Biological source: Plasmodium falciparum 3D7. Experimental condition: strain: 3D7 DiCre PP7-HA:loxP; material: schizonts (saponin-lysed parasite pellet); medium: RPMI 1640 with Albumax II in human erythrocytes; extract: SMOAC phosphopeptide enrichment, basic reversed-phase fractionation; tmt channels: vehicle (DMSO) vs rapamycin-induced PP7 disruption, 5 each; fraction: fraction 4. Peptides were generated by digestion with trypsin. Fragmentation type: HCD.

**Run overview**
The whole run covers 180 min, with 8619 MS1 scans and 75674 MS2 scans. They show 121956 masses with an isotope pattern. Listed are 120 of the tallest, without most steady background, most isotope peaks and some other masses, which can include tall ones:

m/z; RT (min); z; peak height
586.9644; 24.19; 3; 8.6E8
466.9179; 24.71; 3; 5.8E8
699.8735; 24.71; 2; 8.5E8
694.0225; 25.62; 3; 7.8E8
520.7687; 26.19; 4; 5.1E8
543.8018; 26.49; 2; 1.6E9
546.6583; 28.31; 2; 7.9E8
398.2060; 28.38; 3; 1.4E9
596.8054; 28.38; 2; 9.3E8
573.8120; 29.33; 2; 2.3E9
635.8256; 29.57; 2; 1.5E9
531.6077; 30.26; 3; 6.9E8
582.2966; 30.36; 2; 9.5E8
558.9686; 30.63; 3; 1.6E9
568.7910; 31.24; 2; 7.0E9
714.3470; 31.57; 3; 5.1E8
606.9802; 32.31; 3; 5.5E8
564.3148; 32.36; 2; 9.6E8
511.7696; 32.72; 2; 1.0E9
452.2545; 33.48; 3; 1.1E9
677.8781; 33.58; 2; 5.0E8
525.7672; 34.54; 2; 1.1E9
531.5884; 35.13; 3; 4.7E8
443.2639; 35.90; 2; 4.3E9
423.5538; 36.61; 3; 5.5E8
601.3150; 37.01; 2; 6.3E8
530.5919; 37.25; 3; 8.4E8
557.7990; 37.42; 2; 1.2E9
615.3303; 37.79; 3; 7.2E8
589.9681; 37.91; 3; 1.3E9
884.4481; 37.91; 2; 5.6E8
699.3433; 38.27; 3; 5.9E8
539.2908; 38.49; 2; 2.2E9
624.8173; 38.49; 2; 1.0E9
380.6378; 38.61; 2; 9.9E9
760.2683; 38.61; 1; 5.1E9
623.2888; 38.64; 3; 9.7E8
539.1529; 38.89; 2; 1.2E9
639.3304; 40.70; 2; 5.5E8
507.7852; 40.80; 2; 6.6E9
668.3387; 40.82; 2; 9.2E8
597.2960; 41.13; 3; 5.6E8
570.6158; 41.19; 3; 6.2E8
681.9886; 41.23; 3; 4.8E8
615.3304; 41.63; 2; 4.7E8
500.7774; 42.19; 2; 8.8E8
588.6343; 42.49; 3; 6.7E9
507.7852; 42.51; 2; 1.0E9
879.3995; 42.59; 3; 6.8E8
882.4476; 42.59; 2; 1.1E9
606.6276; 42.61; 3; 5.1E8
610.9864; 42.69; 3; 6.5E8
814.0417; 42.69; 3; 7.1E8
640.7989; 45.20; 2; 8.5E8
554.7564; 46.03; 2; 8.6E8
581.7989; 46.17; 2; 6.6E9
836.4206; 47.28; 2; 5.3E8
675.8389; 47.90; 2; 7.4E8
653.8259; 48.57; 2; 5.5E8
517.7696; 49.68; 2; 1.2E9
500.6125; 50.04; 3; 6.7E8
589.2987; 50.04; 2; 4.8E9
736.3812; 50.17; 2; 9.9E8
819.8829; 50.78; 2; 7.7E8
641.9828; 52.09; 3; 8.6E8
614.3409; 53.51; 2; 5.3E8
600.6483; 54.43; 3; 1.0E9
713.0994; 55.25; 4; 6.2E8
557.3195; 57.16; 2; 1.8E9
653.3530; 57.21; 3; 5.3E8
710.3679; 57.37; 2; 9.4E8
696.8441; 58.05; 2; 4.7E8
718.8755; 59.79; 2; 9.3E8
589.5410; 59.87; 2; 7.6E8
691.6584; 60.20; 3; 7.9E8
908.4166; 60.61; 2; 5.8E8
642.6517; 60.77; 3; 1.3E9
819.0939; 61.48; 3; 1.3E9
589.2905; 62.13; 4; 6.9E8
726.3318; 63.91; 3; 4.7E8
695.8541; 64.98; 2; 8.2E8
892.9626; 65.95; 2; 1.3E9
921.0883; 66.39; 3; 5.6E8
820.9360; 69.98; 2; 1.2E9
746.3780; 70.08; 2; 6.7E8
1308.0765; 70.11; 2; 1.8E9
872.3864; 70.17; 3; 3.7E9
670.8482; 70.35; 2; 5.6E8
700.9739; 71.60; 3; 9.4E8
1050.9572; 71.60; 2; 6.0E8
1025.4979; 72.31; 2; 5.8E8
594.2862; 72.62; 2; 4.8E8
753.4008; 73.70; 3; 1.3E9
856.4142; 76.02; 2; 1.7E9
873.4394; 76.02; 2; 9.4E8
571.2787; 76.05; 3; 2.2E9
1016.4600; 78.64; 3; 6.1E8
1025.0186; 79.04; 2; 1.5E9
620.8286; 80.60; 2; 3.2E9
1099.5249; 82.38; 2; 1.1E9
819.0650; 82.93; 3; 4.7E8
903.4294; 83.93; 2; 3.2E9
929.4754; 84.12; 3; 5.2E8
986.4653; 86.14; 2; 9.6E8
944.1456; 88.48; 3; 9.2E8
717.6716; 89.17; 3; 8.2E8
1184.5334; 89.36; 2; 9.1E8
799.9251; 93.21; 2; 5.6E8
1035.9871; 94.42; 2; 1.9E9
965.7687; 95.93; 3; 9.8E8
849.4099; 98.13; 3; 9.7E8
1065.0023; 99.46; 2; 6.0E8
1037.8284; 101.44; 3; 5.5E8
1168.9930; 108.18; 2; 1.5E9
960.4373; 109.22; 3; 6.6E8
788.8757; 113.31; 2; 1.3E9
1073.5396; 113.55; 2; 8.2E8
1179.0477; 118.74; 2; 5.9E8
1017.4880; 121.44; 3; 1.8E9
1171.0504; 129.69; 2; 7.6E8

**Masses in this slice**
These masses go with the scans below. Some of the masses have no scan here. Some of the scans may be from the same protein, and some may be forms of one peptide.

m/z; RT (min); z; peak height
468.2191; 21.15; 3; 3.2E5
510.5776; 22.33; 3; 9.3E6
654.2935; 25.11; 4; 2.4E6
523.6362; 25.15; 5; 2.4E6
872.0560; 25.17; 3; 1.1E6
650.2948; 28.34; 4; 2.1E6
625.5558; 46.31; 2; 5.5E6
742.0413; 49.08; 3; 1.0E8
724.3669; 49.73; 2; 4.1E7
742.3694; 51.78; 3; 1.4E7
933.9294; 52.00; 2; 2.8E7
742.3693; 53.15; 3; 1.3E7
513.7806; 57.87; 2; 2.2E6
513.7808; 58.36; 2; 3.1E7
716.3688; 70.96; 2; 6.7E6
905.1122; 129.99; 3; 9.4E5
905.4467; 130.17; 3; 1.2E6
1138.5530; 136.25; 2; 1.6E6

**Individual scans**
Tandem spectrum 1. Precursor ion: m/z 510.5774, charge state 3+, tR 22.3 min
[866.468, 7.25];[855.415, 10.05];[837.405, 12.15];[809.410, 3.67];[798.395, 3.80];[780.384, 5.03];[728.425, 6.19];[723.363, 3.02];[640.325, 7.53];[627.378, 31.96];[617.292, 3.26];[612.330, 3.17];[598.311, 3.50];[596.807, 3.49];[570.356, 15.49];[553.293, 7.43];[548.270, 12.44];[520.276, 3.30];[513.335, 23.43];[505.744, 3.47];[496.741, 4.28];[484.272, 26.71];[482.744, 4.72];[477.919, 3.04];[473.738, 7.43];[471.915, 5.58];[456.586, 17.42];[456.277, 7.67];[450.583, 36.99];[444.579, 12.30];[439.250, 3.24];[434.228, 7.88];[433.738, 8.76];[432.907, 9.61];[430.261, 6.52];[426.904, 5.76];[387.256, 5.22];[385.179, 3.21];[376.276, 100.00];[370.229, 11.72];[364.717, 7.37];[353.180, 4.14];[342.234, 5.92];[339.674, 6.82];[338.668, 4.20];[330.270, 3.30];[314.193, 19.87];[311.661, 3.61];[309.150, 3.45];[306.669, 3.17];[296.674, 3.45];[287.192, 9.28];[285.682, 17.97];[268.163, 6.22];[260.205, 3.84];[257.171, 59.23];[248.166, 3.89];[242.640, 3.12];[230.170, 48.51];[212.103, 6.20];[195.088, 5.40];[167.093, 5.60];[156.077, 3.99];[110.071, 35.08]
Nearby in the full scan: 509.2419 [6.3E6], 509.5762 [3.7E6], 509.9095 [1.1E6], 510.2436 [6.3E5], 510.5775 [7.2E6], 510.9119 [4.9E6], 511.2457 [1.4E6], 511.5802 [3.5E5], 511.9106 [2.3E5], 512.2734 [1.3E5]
Best hit: [TMT6plex]-GM[Oxidation]NS[Phospho]STGGHK[TMT6plex] 0.75; or [TMT6plex]-GM[Oxidation]NSS[Phospho]TGGHK[TMT6plex] 0.20
Too few site-determining ions to place the modification firmly.
Assignments, assuming the first:
mz,ion
110.071,imm. H
167.093,internal GH-CO
195.088,internal GH
230.170,intact tag
257.171,y2²⁺
285.682,y3²⁺
287.192,b1
314.193,y4²⁺
364.717,y5²⁺
370.229,b2-CH4SO
376.276,y1
434.228,b2
477.919,precursor-H3PO4³⁺
484.272,b3-CH4SO
513.335,y2
520.276,a3
548.270,b3
570.356,y3
617.292,b4-H3PO4
627.378,y4
728.425,y5

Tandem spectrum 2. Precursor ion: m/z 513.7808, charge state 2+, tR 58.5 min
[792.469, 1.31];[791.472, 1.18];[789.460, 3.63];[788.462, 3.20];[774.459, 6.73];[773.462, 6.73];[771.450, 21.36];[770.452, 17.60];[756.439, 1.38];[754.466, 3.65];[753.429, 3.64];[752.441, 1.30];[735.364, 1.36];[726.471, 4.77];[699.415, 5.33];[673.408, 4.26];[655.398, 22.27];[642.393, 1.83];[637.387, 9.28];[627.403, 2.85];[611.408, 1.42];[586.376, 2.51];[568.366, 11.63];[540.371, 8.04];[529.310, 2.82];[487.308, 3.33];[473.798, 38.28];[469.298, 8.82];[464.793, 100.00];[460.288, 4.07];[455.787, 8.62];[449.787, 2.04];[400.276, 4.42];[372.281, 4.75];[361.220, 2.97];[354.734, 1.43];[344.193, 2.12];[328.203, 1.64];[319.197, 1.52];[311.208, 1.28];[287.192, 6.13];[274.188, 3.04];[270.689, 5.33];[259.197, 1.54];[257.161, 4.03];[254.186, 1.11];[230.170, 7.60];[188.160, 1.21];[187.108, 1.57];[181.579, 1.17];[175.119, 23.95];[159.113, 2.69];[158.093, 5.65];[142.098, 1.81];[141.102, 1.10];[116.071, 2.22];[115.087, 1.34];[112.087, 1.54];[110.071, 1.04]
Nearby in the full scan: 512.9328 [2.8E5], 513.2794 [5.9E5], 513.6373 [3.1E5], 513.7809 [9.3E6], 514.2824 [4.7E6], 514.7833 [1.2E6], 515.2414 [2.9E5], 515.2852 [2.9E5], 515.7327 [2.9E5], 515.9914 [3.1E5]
Best hit: [TMT6plex]-GIS[Phospho]VSVR 0.99
Assignments:
mz,ion
112.087,imm. R-NH3
158.093,y1-NH3
159.113,internal VS-CO
175.119,y1
187.108,internal VS
230.170,intact tag
257.161,y2-NH3
259.197,a1
274.188,y2
287.192,b1
344.193,y3-NH3
361.220,y3
372.281,a2
400.276,b2
460.288,y4
464.793,precursor-H3PO4²⁺
469.298,b3-H3PO4
529.310,y5-H3PO4
568.366,b4-H3PO4
642.393,y6-H3PO4
655.398,b5-H3PO4
735.364,b5-H2O
754.466,b6-H3PO4

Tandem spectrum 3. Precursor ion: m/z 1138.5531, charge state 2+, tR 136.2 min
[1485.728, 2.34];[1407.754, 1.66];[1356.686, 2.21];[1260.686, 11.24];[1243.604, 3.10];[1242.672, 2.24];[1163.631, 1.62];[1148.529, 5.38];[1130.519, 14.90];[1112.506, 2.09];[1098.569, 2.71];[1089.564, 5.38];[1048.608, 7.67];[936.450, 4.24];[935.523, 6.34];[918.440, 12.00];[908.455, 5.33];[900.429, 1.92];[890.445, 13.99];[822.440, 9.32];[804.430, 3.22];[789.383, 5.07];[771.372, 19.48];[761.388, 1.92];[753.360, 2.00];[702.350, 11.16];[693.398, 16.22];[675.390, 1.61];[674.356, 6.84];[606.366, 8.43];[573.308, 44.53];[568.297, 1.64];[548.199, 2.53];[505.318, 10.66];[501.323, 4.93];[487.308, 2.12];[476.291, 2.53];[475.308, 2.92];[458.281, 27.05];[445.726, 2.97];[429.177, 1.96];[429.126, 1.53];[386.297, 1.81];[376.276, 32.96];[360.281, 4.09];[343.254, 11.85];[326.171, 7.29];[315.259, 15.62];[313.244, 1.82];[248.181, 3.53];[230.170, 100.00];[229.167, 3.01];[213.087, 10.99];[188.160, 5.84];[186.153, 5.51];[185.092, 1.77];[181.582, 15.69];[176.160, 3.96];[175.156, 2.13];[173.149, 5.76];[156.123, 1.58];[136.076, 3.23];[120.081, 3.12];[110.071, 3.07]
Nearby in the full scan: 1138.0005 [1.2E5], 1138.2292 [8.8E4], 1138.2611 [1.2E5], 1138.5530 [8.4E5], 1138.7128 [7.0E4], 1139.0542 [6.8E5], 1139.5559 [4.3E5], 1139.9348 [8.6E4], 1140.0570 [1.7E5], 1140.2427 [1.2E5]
Best hit: [TMT6plex]-IDDES[Phospho]FPDLLESTEK[TMT6plex] 0.99
Assignments:
mz,ion
120.081,imm. F
185.092,internal PD-CO
213.087,internal PD
230.170,intact tag
315.259,a1
326.171,internal PDL
343.254,b1
376.276,y1
458.281,b2
487.308,y2-H2O
505.318,y2
568.297,internal PDLLE
573.308,b3
606.366,y3
674.356,a4
675.390,y4-H2O
693.398,y4
702.350,b4
771.372,b5-H3PO4
804.430,y5-H2O
822.440,y5
918.440,b6-H3PO4
935.523,y6
1048.608,y7
1089.564,precursor-H3PO4²⁺
1130.519,b8-H3PO4
1163.631,y8
1242.672,y9-H2O
1243.604,b9-H3PO4
1260.686,y9
1356.686,b10-H3PO4
1407.754,y10
1485.728,b11-H3PO4

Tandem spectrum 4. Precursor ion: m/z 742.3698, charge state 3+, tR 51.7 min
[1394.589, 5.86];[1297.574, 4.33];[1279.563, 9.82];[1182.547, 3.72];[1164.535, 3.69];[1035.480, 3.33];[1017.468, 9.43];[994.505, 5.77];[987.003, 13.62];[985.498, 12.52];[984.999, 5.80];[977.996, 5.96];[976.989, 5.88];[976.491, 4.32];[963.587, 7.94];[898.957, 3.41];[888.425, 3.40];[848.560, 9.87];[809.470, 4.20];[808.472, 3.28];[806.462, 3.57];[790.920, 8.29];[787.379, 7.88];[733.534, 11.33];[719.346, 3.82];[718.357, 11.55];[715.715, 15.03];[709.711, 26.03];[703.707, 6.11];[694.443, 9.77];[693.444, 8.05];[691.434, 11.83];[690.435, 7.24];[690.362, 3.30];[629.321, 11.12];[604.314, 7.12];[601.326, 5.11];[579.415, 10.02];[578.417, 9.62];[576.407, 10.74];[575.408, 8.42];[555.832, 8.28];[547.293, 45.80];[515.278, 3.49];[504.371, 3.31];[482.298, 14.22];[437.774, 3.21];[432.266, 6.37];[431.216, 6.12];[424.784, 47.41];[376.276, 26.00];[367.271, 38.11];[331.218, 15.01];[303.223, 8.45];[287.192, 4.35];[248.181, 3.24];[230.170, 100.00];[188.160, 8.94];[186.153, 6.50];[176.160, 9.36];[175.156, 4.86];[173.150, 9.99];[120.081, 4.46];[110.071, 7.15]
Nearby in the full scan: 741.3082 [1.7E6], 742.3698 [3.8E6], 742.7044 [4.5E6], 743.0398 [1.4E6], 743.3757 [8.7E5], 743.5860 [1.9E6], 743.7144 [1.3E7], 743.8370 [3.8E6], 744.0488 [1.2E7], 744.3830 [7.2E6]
Best hit: [TMT6plex]-TTDGNST[Phospho]EFN[Deamidated]DK[TMT6plex]K[TMT6plex] 0.90
Assignments:
mz,ion
120.081,imm. F
230.170,intact tag
303.223,a1
331.218,b1
367.271,y2²⁺
376.276,y1
424.784,y3²⁺
432.266,b2
482.298,y4²⁺
547.293,b3
555.832,y5²⁺
604.314,b4
690.362,a5
709.711,precursor-H3PO4³⁺
718.357,b5
733.534,y2
787.379,b6-H2O
790.920,y10-H3PO4²⁺
848.560,y3
888.425,b7-H3PO4
898.957,y12-H3PO4²⁺
963.587,y4
1017.468,b8-H3PO4
1164.535,b9-H3PO4
1279.563,b10-H3PO4
1394.589,b11-H3PO4

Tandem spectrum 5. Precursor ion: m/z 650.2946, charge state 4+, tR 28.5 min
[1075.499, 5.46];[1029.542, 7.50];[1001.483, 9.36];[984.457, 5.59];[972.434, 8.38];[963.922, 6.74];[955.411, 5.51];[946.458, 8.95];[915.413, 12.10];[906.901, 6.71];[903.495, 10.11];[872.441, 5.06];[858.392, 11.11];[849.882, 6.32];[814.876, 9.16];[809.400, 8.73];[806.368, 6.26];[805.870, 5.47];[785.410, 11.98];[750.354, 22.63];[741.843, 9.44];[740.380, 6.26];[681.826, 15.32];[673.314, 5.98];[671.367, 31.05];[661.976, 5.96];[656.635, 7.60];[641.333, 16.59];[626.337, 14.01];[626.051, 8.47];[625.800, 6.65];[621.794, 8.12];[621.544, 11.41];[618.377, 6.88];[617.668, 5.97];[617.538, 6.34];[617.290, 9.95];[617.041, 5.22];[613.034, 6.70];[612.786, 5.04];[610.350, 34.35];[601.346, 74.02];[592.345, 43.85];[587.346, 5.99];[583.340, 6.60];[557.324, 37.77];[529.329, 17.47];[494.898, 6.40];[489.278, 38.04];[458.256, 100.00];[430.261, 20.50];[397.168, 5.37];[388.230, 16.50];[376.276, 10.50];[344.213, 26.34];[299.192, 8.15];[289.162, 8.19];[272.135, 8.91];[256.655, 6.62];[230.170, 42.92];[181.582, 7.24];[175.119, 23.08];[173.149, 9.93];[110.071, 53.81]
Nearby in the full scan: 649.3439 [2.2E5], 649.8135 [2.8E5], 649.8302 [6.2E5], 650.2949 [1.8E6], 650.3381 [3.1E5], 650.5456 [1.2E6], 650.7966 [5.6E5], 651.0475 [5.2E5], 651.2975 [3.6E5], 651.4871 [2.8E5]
Best hit: [TMT6plex]-NNVNNSEHMREHS[Phospho]NHTVNR 0.99
Assignments:
mz,ion
110.071,imm. H
175.119,y1
230.170,intact tag
272.135,y2-NH3
289.162,y2
344.213,b1
388.230,y3
430.261,a2
458.256,b2
489.278,y4
529.329,a3
557.324,b3
625.800,precursor-H3PO4⁴⁺
626.051,precursor-H3PO4⁴⁺ isotope
626.337,y5
671.367,b4
681.826,y11-H3PO4²⁺
740.380,y6
750.354,y12-H3PO4²⁺
785.410,b5
809.400,y7-H3PO4
814.876,y13-H3PO4²⁺
858.392,y14-H3PO4²⁺
872.441,b6
915.413,y15-H3PO4²⁺
946.458,y8-H3PO4
972.434,y16-H3PO4²⁺
984.457,b7-NH3
1001.483,b7
1075.499,y9-H3PO4

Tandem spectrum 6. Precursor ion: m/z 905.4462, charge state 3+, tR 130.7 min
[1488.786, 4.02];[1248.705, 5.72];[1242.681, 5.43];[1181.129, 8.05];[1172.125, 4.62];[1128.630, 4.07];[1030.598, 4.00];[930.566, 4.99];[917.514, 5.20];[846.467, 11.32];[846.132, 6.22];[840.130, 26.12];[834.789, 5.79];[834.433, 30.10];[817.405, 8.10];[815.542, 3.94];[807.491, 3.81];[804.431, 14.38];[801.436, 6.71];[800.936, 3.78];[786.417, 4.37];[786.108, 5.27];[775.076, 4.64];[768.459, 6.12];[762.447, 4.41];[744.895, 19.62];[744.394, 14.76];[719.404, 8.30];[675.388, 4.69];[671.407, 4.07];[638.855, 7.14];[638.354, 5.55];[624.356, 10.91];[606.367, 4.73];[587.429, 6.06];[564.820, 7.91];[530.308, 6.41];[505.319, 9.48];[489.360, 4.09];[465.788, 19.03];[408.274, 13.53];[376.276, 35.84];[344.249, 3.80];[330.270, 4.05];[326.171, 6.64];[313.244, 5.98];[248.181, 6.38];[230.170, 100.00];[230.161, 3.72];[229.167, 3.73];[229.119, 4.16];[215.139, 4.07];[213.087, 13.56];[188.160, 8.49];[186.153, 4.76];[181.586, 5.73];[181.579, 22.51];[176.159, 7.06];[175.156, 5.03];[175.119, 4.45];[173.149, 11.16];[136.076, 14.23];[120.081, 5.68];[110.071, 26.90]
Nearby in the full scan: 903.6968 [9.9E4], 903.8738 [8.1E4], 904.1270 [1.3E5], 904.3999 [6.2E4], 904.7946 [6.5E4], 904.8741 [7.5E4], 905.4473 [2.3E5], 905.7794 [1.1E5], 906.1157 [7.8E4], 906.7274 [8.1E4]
Best hit: [TMT6plex]-K[TMT6plex]IDDES[Phospho]FPDLLES[Phospho]TEK[TMT6plex] selected as M+1 0.60
Assignments:
mz,ion
120.081,imm. F
230.170,intact tag
326.171,internal PDL
376.276,y1
408.274,b3²⁺
465.788,b4²⁺
505.319,y2
530.308,b5²⁺
564.820,b6-H3PO4²⁺
587.429,b1
606.367,y3
638.354,b7-H3PO4²⁺
638.855,b7-H3PO4²⁺ isotope
675.388,y4-H3PO4
744.394,b9-H3PO4²⁺
744.895,b9-H3PO4²⁺ isotope
800.936,b10-H3PO4²⁺
801.436,b10-H3PO4²⁺ isotope
804.431,y5-H3PO4
815.542,b3
917.514,y6-H3PO4
930.566,b4
1030.598,y7-H3PO4
1128.630,b6-H3PO4
1242.681,y9-H3PO4

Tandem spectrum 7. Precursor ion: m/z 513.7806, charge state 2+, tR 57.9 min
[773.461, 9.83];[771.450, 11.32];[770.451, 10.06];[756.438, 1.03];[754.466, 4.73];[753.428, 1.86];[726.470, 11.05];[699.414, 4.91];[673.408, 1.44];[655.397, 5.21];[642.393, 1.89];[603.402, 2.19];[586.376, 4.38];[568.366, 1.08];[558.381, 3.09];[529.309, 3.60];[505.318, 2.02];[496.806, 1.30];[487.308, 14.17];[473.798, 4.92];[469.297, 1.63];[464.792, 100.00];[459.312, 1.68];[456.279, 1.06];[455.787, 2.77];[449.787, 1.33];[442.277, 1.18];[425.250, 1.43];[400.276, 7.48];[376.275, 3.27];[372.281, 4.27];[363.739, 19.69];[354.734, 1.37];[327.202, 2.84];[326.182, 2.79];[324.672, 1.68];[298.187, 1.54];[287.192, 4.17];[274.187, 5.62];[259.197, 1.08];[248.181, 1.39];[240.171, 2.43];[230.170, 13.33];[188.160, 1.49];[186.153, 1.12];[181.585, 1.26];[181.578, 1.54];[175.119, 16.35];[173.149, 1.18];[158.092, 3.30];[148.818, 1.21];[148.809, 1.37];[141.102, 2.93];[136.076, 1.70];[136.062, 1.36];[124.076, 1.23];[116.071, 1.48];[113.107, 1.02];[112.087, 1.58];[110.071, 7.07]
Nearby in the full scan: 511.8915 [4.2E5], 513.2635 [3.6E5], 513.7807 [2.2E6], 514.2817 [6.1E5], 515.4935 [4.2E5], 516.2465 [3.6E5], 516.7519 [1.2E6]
The same precursor as scan 2. A modification may sit on another residue here, which would move the fragments between the two sites. Recurring here: that scan's b1, b2, y1 and y2.
Best hit: [TMT6plex]-GISVS[Phospho]VR 0.99
Assignments:
mz,ion
112.087,imm. R-NH3
158.092,y1-NH3
175.119,y1
230.170,intact tag
259.197,a1
274.187,y2
287.192,b1
372.281,a2
400.276,b2
442.277,y4-H3PO4
459.312,a3
464.792,precursor-H3PO4²⁺
469.297,b3-H2O
487.308,b3
529.309,y5-H3PO4
558.381,a4
568.366,b4-H2O
586.376,b4
642.393,y6-H3PO4
655.397,b5-H3PO4
754.466,b6-H3PO4

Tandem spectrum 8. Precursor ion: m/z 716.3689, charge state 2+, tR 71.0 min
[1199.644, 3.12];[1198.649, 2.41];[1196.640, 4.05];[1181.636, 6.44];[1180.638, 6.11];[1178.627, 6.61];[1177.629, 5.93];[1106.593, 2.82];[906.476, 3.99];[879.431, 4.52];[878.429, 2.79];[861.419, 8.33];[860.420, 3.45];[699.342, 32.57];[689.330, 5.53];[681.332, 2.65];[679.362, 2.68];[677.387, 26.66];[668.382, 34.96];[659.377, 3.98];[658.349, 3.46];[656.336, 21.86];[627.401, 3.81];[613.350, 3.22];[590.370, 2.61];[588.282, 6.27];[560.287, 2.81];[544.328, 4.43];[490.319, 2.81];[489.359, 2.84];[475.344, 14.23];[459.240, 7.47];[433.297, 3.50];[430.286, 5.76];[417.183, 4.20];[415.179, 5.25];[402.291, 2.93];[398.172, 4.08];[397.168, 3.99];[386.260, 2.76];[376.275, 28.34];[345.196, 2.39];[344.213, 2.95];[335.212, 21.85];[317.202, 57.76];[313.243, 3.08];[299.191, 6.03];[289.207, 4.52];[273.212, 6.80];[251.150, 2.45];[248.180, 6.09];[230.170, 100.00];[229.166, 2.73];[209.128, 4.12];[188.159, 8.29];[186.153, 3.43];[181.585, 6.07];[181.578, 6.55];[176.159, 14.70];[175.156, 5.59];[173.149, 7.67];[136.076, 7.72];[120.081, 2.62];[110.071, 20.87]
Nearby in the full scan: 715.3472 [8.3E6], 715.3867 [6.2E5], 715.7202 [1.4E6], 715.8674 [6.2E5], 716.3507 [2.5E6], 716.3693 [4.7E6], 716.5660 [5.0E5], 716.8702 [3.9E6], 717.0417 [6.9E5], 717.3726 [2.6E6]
Best hit: [TMT6plex]-SINS[Phospho]MDVK[TMT6plex] 0.99
Assignments:
mz,ion
230.170,intact tag
289.207,a1
317.202,b1
376.275,y1
402.291,a2
430.286,b2
475.344,y2
544.328,b3
590.370,y3
613.350,b4-H3PO4

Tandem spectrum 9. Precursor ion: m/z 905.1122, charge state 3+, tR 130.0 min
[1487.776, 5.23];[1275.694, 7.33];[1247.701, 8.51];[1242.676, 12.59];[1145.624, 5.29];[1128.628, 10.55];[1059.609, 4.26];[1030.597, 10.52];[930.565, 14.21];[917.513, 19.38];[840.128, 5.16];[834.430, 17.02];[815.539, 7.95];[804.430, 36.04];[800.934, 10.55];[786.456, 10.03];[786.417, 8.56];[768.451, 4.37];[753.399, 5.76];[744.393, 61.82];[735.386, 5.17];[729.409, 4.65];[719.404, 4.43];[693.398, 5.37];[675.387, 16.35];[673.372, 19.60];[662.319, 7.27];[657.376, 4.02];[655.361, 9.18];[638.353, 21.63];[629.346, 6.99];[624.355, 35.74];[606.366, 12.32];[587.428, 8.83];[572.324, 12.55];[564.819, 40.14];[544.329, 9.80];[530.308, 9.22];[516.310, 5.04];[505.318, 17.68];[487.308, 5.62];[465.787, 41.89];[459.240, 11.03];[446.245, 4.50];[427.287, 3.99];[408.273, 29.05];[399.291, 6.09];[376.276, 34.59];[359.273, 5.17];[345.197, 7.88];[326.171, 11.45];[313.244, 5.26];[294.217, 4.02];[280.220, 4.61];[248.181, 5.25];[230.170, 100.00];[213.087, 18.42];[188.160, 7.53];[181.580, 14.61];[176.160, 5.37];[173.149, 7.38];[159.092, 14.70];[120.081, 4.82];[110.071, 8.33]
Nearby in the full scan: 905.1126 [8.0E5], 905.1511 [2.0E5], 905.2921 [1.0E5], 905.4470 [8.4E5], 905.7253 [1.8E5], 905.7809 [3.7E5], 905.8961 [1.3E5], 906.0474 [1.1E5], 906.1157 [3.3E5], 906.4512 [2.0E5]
Against scan 3, the neutral mass is about 437.22 Da heavier. Recurring here: that scan's y1, y2 and y3.
Best hit: [TMT6plex]-K[TMT6plex]IDDES[Phospho]FPDLLES[Phospho]TEK[TMT6plex] 0.98
Assignments:
mz,ion
120.081,imm. F
213.087,internal PD
230.170,intact tag
294.217,b1²⁺
326.171,internal PDL
376.276,y1
408.273,b3²⁺
465.787,b4²⁺
487.308,y2-H2O
505.318,y2
530.308,b5²⁺
564.819,b6-H3PO4²⁺
587.428,b1
606.366,y3
638.353,b7-H3PO4²⁺
662.319,y9-NH3²⁺
675.387,y4-H3PO4
744.393,b9-H3PO4²⁺
800.934,b10-H3PO4²⁺
804.430,y5-H3PO4
815.539,b3
917.513,y6-H3PO4
930.565,b4
1030.597,y7-H3PO4
1059.609,b5
1128.628,b6-H3PO4
1145.624,y8-H3PO4
1242.676,y9-H3PO4
1275.694,b7-H3PO4
1487.776,b9-H3PO4

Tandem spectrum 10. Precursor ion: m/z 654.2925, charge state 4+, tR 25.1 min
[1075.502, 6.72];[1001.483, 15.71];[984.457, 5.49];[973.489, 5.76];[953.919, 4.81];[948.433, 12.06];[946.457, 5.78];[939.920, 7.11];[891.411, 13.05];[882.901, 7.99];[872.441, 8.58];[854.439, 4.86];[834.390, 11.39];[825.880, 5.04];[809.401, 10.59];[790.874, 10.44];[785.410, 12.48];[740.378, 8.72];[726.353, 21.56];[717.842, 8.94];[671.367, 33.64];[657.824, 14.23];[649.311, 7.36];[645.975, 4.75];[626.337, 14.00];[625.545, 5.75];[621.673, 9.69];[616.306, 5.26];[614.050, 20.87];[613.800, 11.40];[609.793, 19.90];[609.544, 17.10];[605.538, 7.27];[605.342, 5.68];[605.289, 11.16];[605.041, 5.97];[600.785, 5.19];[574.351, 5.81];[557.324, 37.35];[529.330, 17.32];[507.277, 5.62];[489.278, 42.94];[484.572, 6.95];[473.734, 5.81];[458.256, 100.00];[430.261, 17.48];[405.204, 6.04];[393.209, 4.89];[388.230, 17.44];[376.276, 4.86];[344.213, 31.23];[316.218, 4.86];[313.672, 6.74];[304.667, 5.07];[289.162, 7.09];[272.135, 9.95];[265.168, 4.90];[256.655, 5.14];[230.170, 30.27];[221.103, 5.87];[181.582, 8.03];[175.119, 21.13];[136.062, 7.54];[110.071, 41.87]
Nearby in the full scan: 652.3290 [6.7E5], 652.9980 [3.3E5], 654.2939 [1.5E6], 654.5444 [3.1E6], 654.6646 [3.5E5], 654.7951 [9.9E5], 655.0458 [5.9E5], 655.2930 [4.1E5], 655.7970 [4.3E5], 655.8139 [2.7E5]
Against scan 5, this peptide measures about 15.99 Da heavier. The peaks in common include scan 5's b6, b7, y1, y2, y3, y4, y5 and y6.
Best hit: [TMT6plex]-NNVNNSEHM[Oxidation]REHS[Phospho]NHTVNR 0.99
Assignments:
mz,ion
110.071,imm. H
175.119,y1
230.170,intact tag
272.135,y2-NH3
289.162,y2
304.667,y5-H2O²⁺
313.672,y5²⁺
316.218,a1
344.213,b1
388.230,y3
405.204,y7-H3PO4²⁺
430.261,a2
458.256,b2
473.734,y8-H3PO4²⁺
489.278,y4
529.330,a3
557.324,b3
616.306,y10-H3PO4²⁺
626.337,y5
671.367,b4
740.378,y6
785.410,b5
809.401,y7-H3PO4
854.439,b6-H2O
872.441,b6
946.457,y8-H3PO4
973.489,a7
984.457,b7-NH3
1001.483,b7
1075.502,y9-H3PO4

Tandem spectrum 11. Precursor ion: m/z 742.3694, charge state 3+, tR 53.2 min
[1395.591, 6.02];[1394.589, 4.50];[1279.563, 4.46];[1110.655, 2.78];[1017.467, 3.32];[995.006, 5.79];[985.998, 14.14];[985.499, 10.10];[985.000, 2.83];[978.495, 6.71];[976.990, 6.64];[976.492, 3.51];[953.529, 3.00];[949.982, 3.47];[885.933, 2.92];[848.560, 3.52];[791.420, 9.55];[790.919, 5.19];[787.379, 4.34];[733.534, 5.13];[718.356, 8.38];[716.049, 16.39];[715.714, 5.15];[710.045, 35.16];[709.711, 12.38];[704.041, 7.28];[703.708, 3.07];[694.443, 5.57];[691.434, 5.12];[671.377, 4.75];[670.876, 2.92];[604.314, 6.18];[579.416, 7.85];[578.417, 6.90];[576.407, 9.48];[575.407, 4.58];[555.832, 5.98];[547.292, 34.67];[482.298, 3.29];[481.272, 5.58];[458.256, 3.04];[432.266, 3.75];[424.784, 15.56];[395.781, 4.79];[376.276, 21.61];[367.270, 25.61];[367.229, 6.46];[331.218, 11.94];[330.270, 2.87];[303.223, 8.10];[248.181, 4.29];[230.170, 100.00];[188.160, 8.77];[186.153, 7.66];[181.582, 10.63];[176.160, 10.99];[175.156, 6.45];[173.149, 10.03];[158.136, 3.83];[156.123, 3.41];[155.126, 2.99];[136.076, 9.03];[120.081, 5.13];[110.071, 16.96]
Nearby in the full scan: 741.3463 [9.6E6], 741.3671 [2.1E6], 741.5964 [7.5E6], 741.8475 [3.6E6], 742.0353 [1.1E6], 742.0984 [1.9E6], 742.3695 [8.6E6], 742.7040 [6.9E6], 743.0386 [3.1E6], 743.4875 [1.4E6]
The same precursor as scan 4, but 2 min later. Recurring here: that scan's b5, y1, y2, y2²⁺, y3, y3²⁺, y4²⁺ and y5²⁺.
Best hit: [TMT6plex]-TTDGNST[Phospho]EFN[Deamidated]DK[TMT6plex]K[TMT6plex] 0.85
Assignments:
mz,ion
120.081,imm. F
230.170,intact tag
303.223,a1
331.218,b1
367.270,y2²⁺
376.276,y1
424.784,y3²⁺
432.266,b2
482.298,y4²⁺
547.292,b3
555.832,y5²⁺
604.314,b4
709.711,precursor-H3PO4³⁺
718.356,b5
733.534,y2
787.379,b6-H2O
790.919,y10-H3PO4²⁺
791.420,y10-H3PO4²⁺ isotope
848.560,y3
1017.467,b8-H3PO4
1110.655,y5
1279.563,b10-H3PO4
1394.589,b11-H3PO4
1395.591,b11-H3PO4 isotope

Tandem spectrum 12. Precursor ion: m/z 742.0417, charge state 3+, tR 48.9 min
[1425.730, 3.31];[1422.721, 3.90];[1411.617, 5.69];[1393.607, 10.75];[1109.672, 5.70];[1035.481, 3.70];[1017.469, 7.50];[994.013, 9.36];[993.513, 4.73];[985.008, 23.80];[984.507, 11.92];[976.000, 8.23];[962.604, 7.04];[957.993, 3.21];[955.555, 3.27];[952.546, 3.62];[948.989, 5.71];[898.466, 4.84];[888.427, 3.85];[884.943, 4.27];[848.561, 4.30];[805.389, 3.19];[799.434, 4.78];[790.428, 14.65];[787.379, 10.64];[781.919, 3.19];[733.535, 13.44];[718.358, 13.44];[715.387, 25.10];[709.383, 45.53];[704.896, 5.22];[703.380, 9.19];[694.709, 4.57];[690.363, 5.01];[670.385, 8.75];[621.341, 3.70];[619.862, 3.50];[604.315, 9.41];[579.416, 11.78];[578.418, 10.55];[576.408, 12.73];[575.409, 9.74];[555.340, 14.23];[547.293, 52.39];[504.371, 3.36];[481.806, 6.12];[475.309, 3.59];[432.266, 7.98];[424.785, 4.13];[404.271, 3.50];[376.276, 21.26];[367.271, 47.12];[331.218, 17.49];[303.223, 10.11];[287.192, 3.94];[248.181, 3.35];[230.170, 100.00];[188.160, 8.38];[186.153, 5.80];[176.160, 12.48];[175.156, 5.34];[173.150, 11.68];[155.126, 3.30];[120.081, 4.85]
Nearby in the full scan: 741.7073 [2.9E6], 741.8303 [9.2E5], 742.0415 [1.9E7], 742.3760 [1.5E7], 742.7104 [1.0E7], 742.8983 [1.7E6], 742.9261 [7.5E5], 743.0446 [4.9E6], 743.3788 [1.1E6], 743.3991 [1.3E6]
Compared with scan 11, the neutral mass is about 0.98 Da lighter. The peaks in common include scan 11's b3, b4, b5, y1, y2, y2²⁺, y3 and y3²⁺. Moved by the same mass, divided by the ion's charge: that scan's y4²⁺ to 481.806, y5 to 1109.672, y5²⁺ to 555.340.
Best hit: [TMT6plex]-TTDGNS[Phospho]TEFNDK[TMT6plex]K[TMT6plex] 0.55; or [TMT6plex]-TTDGNST[Phospho]EFNDK[TMT6plex]K[TMT6plex] 0.40
Too few site-determining ions to place the modification firmly.
Assignments, assuming the first:
mz,ion
120.081,imm. F
230.170,intact tag
303.223,a1
331.218,b1
367.271,y2²⁺
376.276,y1
404.271,a2
424.785,y3²⁺
432.266,b2
481.806,y4²⁺
547.293,b3
555.340,y5²⁺
604.315,b4
619.862,y6²⁺
670.385,y7²⁺
690.363,a5
704.896,y8-H3PO4²⁺
709.383,precursor-H3PO4³⁺
718.358,b5
733.535,y2
787.379,b6-H3PO4
790.428,y10-H3PO4²⁺
848.561,y3
888.427,b7-H3PO4
898.466,y12-H3PO4²⁺
962.604,y4
1017.469,b8-H3PO4
1109.672,y5
1393.607,b11-H3PO4

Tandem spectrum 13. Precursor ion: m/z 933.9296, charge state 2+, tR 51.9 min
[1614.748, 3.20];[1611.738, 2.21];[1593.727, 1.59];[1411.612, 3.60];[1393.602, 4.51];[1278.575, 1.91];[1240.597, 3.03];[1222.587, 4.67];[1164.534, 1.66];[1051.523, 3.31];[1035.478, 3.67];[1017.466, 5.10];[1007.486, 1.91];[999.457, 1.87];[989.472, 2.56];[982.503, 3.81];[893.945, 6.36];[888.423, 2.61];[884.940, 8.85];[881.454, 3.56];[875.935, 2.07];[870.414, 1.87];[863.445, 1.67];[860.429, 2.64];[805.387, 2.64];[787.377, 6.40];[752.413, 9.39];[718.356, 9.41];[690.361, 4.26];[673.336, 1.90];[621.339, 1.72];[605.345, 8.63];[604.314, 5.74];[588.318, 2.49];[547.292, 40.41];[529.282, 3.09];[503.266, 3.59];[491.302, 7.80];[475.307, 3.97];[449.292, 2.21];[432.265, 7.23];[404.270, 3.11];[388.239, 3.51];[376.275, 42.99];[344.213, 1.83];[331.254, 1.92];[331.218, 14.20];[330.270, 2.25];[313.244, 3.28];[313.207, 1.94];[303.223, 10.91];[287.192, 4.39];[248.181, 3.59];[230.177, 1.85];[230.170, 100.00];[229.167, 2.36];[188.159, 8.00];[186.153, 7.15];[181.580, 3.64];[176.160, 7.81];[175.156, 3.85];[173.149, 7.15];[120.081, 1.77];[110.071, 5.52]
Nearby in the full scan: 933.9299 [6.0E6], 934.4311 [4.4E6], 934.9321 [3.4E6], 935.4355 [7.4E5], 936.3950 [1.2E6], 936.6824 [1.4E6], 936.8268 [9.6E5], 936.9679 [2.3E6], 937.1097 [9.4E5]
Relative to scan 11, this peptide measures about 358.24 Da lighter. Recurring here: that scan's b1, b2, b3, b4, b5 and y1. Moved by the same mass: that scan's y5 to 752.413 (y4 here).
Best hit: [TMT6plex]-TTDGNS[Phospho]TEFNDK[TMT6plex] 0.80; or [TMT6plex]-TTDGNST[Phospho]EFNDK[TMT6plex] 0.20
Too few site-determining ions to place the modification firmly.
Assignments, assuming the first:
mz,ion
120.081,imm. F
230.170,intact tag
303.223,a1
331.218,b1
376.275,y1
404.270,a2
432.265,b2
491.302,y2
529.282,b3-H2O
547.292,b3
588.318,y3-NH3
604.314,b4
605.345,y3
690.361,a5
718.356,b5
752.413,y4
787.377,b6-H3PO4
863.445,y5-H2O
881.454,y5
884.940,precursor-H3PO4²⁺
888.423,b7-H3PO4
982.503,y6
1017.466,b8-H3PO4
1051.523,y7-H3PO4
1164.534,b9-H3PO4
1222.587,y9-H3PO4
1278.575,b10-H3PO4
1393.602,b11-H3PO4

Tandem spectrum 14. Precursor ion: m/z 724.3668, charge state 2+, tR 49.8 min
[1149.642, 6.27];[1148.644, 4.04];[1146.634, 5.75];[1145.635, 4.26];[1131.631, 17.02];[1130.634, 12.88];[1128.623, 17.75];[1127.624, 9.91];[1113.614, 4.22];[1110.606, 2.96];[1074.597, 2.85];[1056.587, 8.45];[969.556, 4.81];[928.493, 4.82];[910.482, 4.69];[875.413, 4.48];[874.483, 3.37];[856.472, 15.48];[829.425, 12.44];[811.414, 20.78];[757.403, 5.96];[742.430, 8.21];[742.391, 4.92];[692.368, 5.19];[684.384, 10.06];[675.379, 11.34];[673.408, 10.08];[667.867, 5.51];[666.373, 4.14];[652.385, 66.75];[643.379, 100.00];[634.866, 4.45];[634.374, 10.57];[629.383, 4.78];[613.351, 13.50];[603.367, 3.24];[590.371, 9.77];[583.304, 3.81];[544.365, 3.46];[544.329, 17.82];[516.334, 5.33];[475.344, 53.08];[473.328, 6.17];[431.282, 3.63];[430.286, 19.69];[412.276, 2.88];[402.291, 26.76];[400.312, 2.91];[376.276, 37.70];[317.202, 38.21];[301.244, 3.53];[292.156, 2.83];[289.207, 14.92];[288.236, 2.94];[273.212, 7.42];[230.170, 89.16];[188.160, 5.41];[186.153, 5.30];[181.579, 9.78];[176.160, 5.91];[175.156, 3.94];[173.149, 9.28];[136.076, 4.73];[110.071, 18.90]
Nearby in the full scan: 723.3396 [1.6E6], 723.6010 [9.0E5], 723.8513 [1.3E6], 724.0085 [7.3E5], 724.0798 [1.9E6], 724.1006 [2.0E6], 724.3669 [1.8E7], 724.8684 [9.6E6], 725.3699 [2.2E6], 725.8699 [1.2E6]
Compared with scan 8, the neutral mass is about 16.00 Da heavier. The peaks in common include scan 8's b1, b2, b3, y1, y2 and y3.
Best hit: [TMT6plex]-SINS[Phospho]M[Oxidation]DVK[TMT6plex] 0.99
Assignments:
mz,ion
230.170,intact tag
289.207,a1
317.202,b1
376.276,y1
402.291,a2
412.276,b2-H2O
430.286,b2
475.344,y2
516.334,a3
544.329,b3
590.371,y3
613.351,b4-H3PO4
673.408,y4-CH4SO
675.379,precursor-H3PO4²⁺
692.368,precursor-CH4SO²⁺
875.413,b6-H3PO4

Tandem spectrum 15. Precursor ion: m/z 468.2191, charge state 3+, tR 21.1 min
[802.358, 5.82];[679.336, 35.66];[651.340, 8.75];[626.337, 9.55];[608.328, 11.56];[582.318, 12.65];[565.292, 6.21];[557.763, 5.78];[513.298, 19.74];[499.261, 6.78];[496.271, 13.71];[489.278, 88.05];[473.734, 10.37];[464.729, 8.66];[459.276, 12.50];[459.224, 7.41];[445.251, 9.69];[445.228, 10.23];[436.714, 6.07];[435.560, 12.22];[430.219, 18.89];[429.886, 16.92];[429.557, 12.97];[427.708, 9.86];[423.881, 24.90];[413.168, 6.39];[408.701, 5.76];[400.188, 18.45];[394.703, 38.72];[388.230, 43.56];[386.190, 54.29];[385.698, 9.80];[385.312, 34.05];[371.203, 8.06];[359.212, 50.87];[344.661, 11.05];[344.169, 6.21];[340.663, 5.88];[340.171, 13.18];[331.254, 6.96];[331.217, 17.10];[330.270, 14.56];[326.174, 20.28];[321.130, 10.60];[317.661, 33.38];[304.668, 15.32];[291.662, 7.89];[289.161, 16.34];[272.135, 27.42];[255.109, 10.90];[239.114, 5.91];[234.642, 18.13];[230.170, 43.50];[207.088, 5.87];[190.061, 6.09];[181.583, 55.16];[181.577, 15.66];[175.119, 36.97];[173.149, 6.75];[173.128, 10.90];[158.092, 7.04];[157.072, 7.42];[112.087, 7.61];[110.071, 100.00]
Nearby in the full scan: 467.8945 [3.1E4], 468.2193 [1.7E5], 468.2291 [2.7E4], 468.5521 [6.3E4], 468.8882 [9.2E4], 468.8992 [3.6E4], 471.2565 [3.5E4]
Compared with scan 5, this peptide measures about 1195.51 Da lighter. Recurring here: that scan's y1, y2, y3, y4 and y5.
Best hit: [TMT6plex]-EHS[Phospho]NHTVNR 0.99
Assignments:
mz,ion
110.071,imm. H
112.087,imm. R-NH3
158.092,y1-NH3
175.119,y1
230.170,intact tag
239.114,internal HT
272.135,y2-NH3
289.161,y2
304.668,y5-H2O²⁺
331.217,a1
340.171,b4-H3PO4²⁺
359.212,b1
371.203,y3-NH3
388.230,y3
408.701,b5-H3PO4²⁺
435.560,precursor-H3PO4³⁺
459.224,b6-H3PO4²⁺
473.734,y8-H3PO4²⁺
489.278,y4
496.271,b2
565.292,b3-H3PO4
608.328,y5-H2O
626.337,y5
679.336,b4-H3PO4

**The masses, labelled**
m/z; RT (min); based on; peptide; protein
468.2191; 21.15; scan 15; [TMT6plex]-EHS[Phospho]NHTVNR; MAL13P1.336
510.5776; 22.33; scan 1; [TMT6plex]-GM[Oxidation]NS[Phospho]STGGHK[TMT6plex] (site uncertain); MAL13P1.336
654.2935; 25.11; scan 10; [TMT6plex]-NNVNNSEHM[Oxidation]REHS[Phospho]NHTVNR; MAL13P1.336
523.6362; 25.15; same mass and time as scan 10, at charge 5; [TMT6plex]-NNVNNSEHM[Oxidation]REHS[Phospho]NHTVNR; MAL13P1.336
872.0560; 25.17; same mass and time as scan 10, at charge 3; [TMT6plex]-NNVNNSEHM[Oxidation]REHS[Phospho]NHTVNR; MAL13P1.336
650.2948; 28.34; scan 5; [TMT6plex]-NNVNNSEHMREHS[Phospho]NHTVNR; MAL13P1.336
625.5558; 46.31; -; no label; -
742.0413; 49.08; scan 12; [TMT6plex]-TTDGNS[Phospho]TEFNDK[TMT6plex]K[TMT6plex] (site uncertain); MAL13P1.336
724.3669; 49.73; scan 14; [TMT6plex]-SINS[Phospho]M[Oxidation]DVK[TMT6plex]; MAL13P1.336
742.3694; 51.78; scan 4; [TMT6plex]-TTDGNST[Phospho]EFN[Deamidated]DK[TMT6plex]K[TMT6plex]; MAL13P1.336
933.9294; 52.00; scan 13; [TMT6plex]-TTDGNS[Phospho]TEFNDK[TMT6plex] (site uncertain); MAL13P1.336
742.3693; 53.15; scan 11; [TMT6plex]-TTDGNST[Phospho]EFN[Deamidated]DK[TMT6plex]K[TMT6plex]; MAL13P1.336
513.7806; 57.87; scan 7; [TMT6plex]-GISVS[Phospho]VR; MAL13P1.336
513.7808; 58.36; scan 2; [TMT6plex]-GIS[Phospho]VSVR; MAL13P1.336
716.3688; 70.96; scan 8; [TMT6plex]-SINS[Phospho]MDVK[TMT6plex]; MAL13P1.336
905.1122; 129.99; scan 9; [TMT6plex]-K[TMT6plex]IDDES[Phospho]FPDLLES[Phospho]TEK[TMT6plex]; MAL13P1.336
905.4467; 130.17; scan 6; [TMT6plex]-K[TMT6plex]IDDES[Phospho]FPDLLES[Phospho]TEK[TMT6plex] selected as M+1 (uncertain); MAL13P1.336, if the peptide is right
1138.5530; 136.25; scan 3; [TMT6plex]-IDDES[Phospho]FPDLLESTEK[TMT6plex]; MAL13P1.336

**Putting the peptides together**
- Scans 1, 2, 3, 4, 5, 7, 8, 9, 10, 11, 12, 13, 14 and 15: 9 peptides of Uncharacterized protein MAL13P1.336 (MAL13P1.336, Q8ID39). These scans cover residues 62-68, 103-118, 157-169, 326-344, 596-605 and 657-664 of its 685 residues. Scan 6 may belong here too.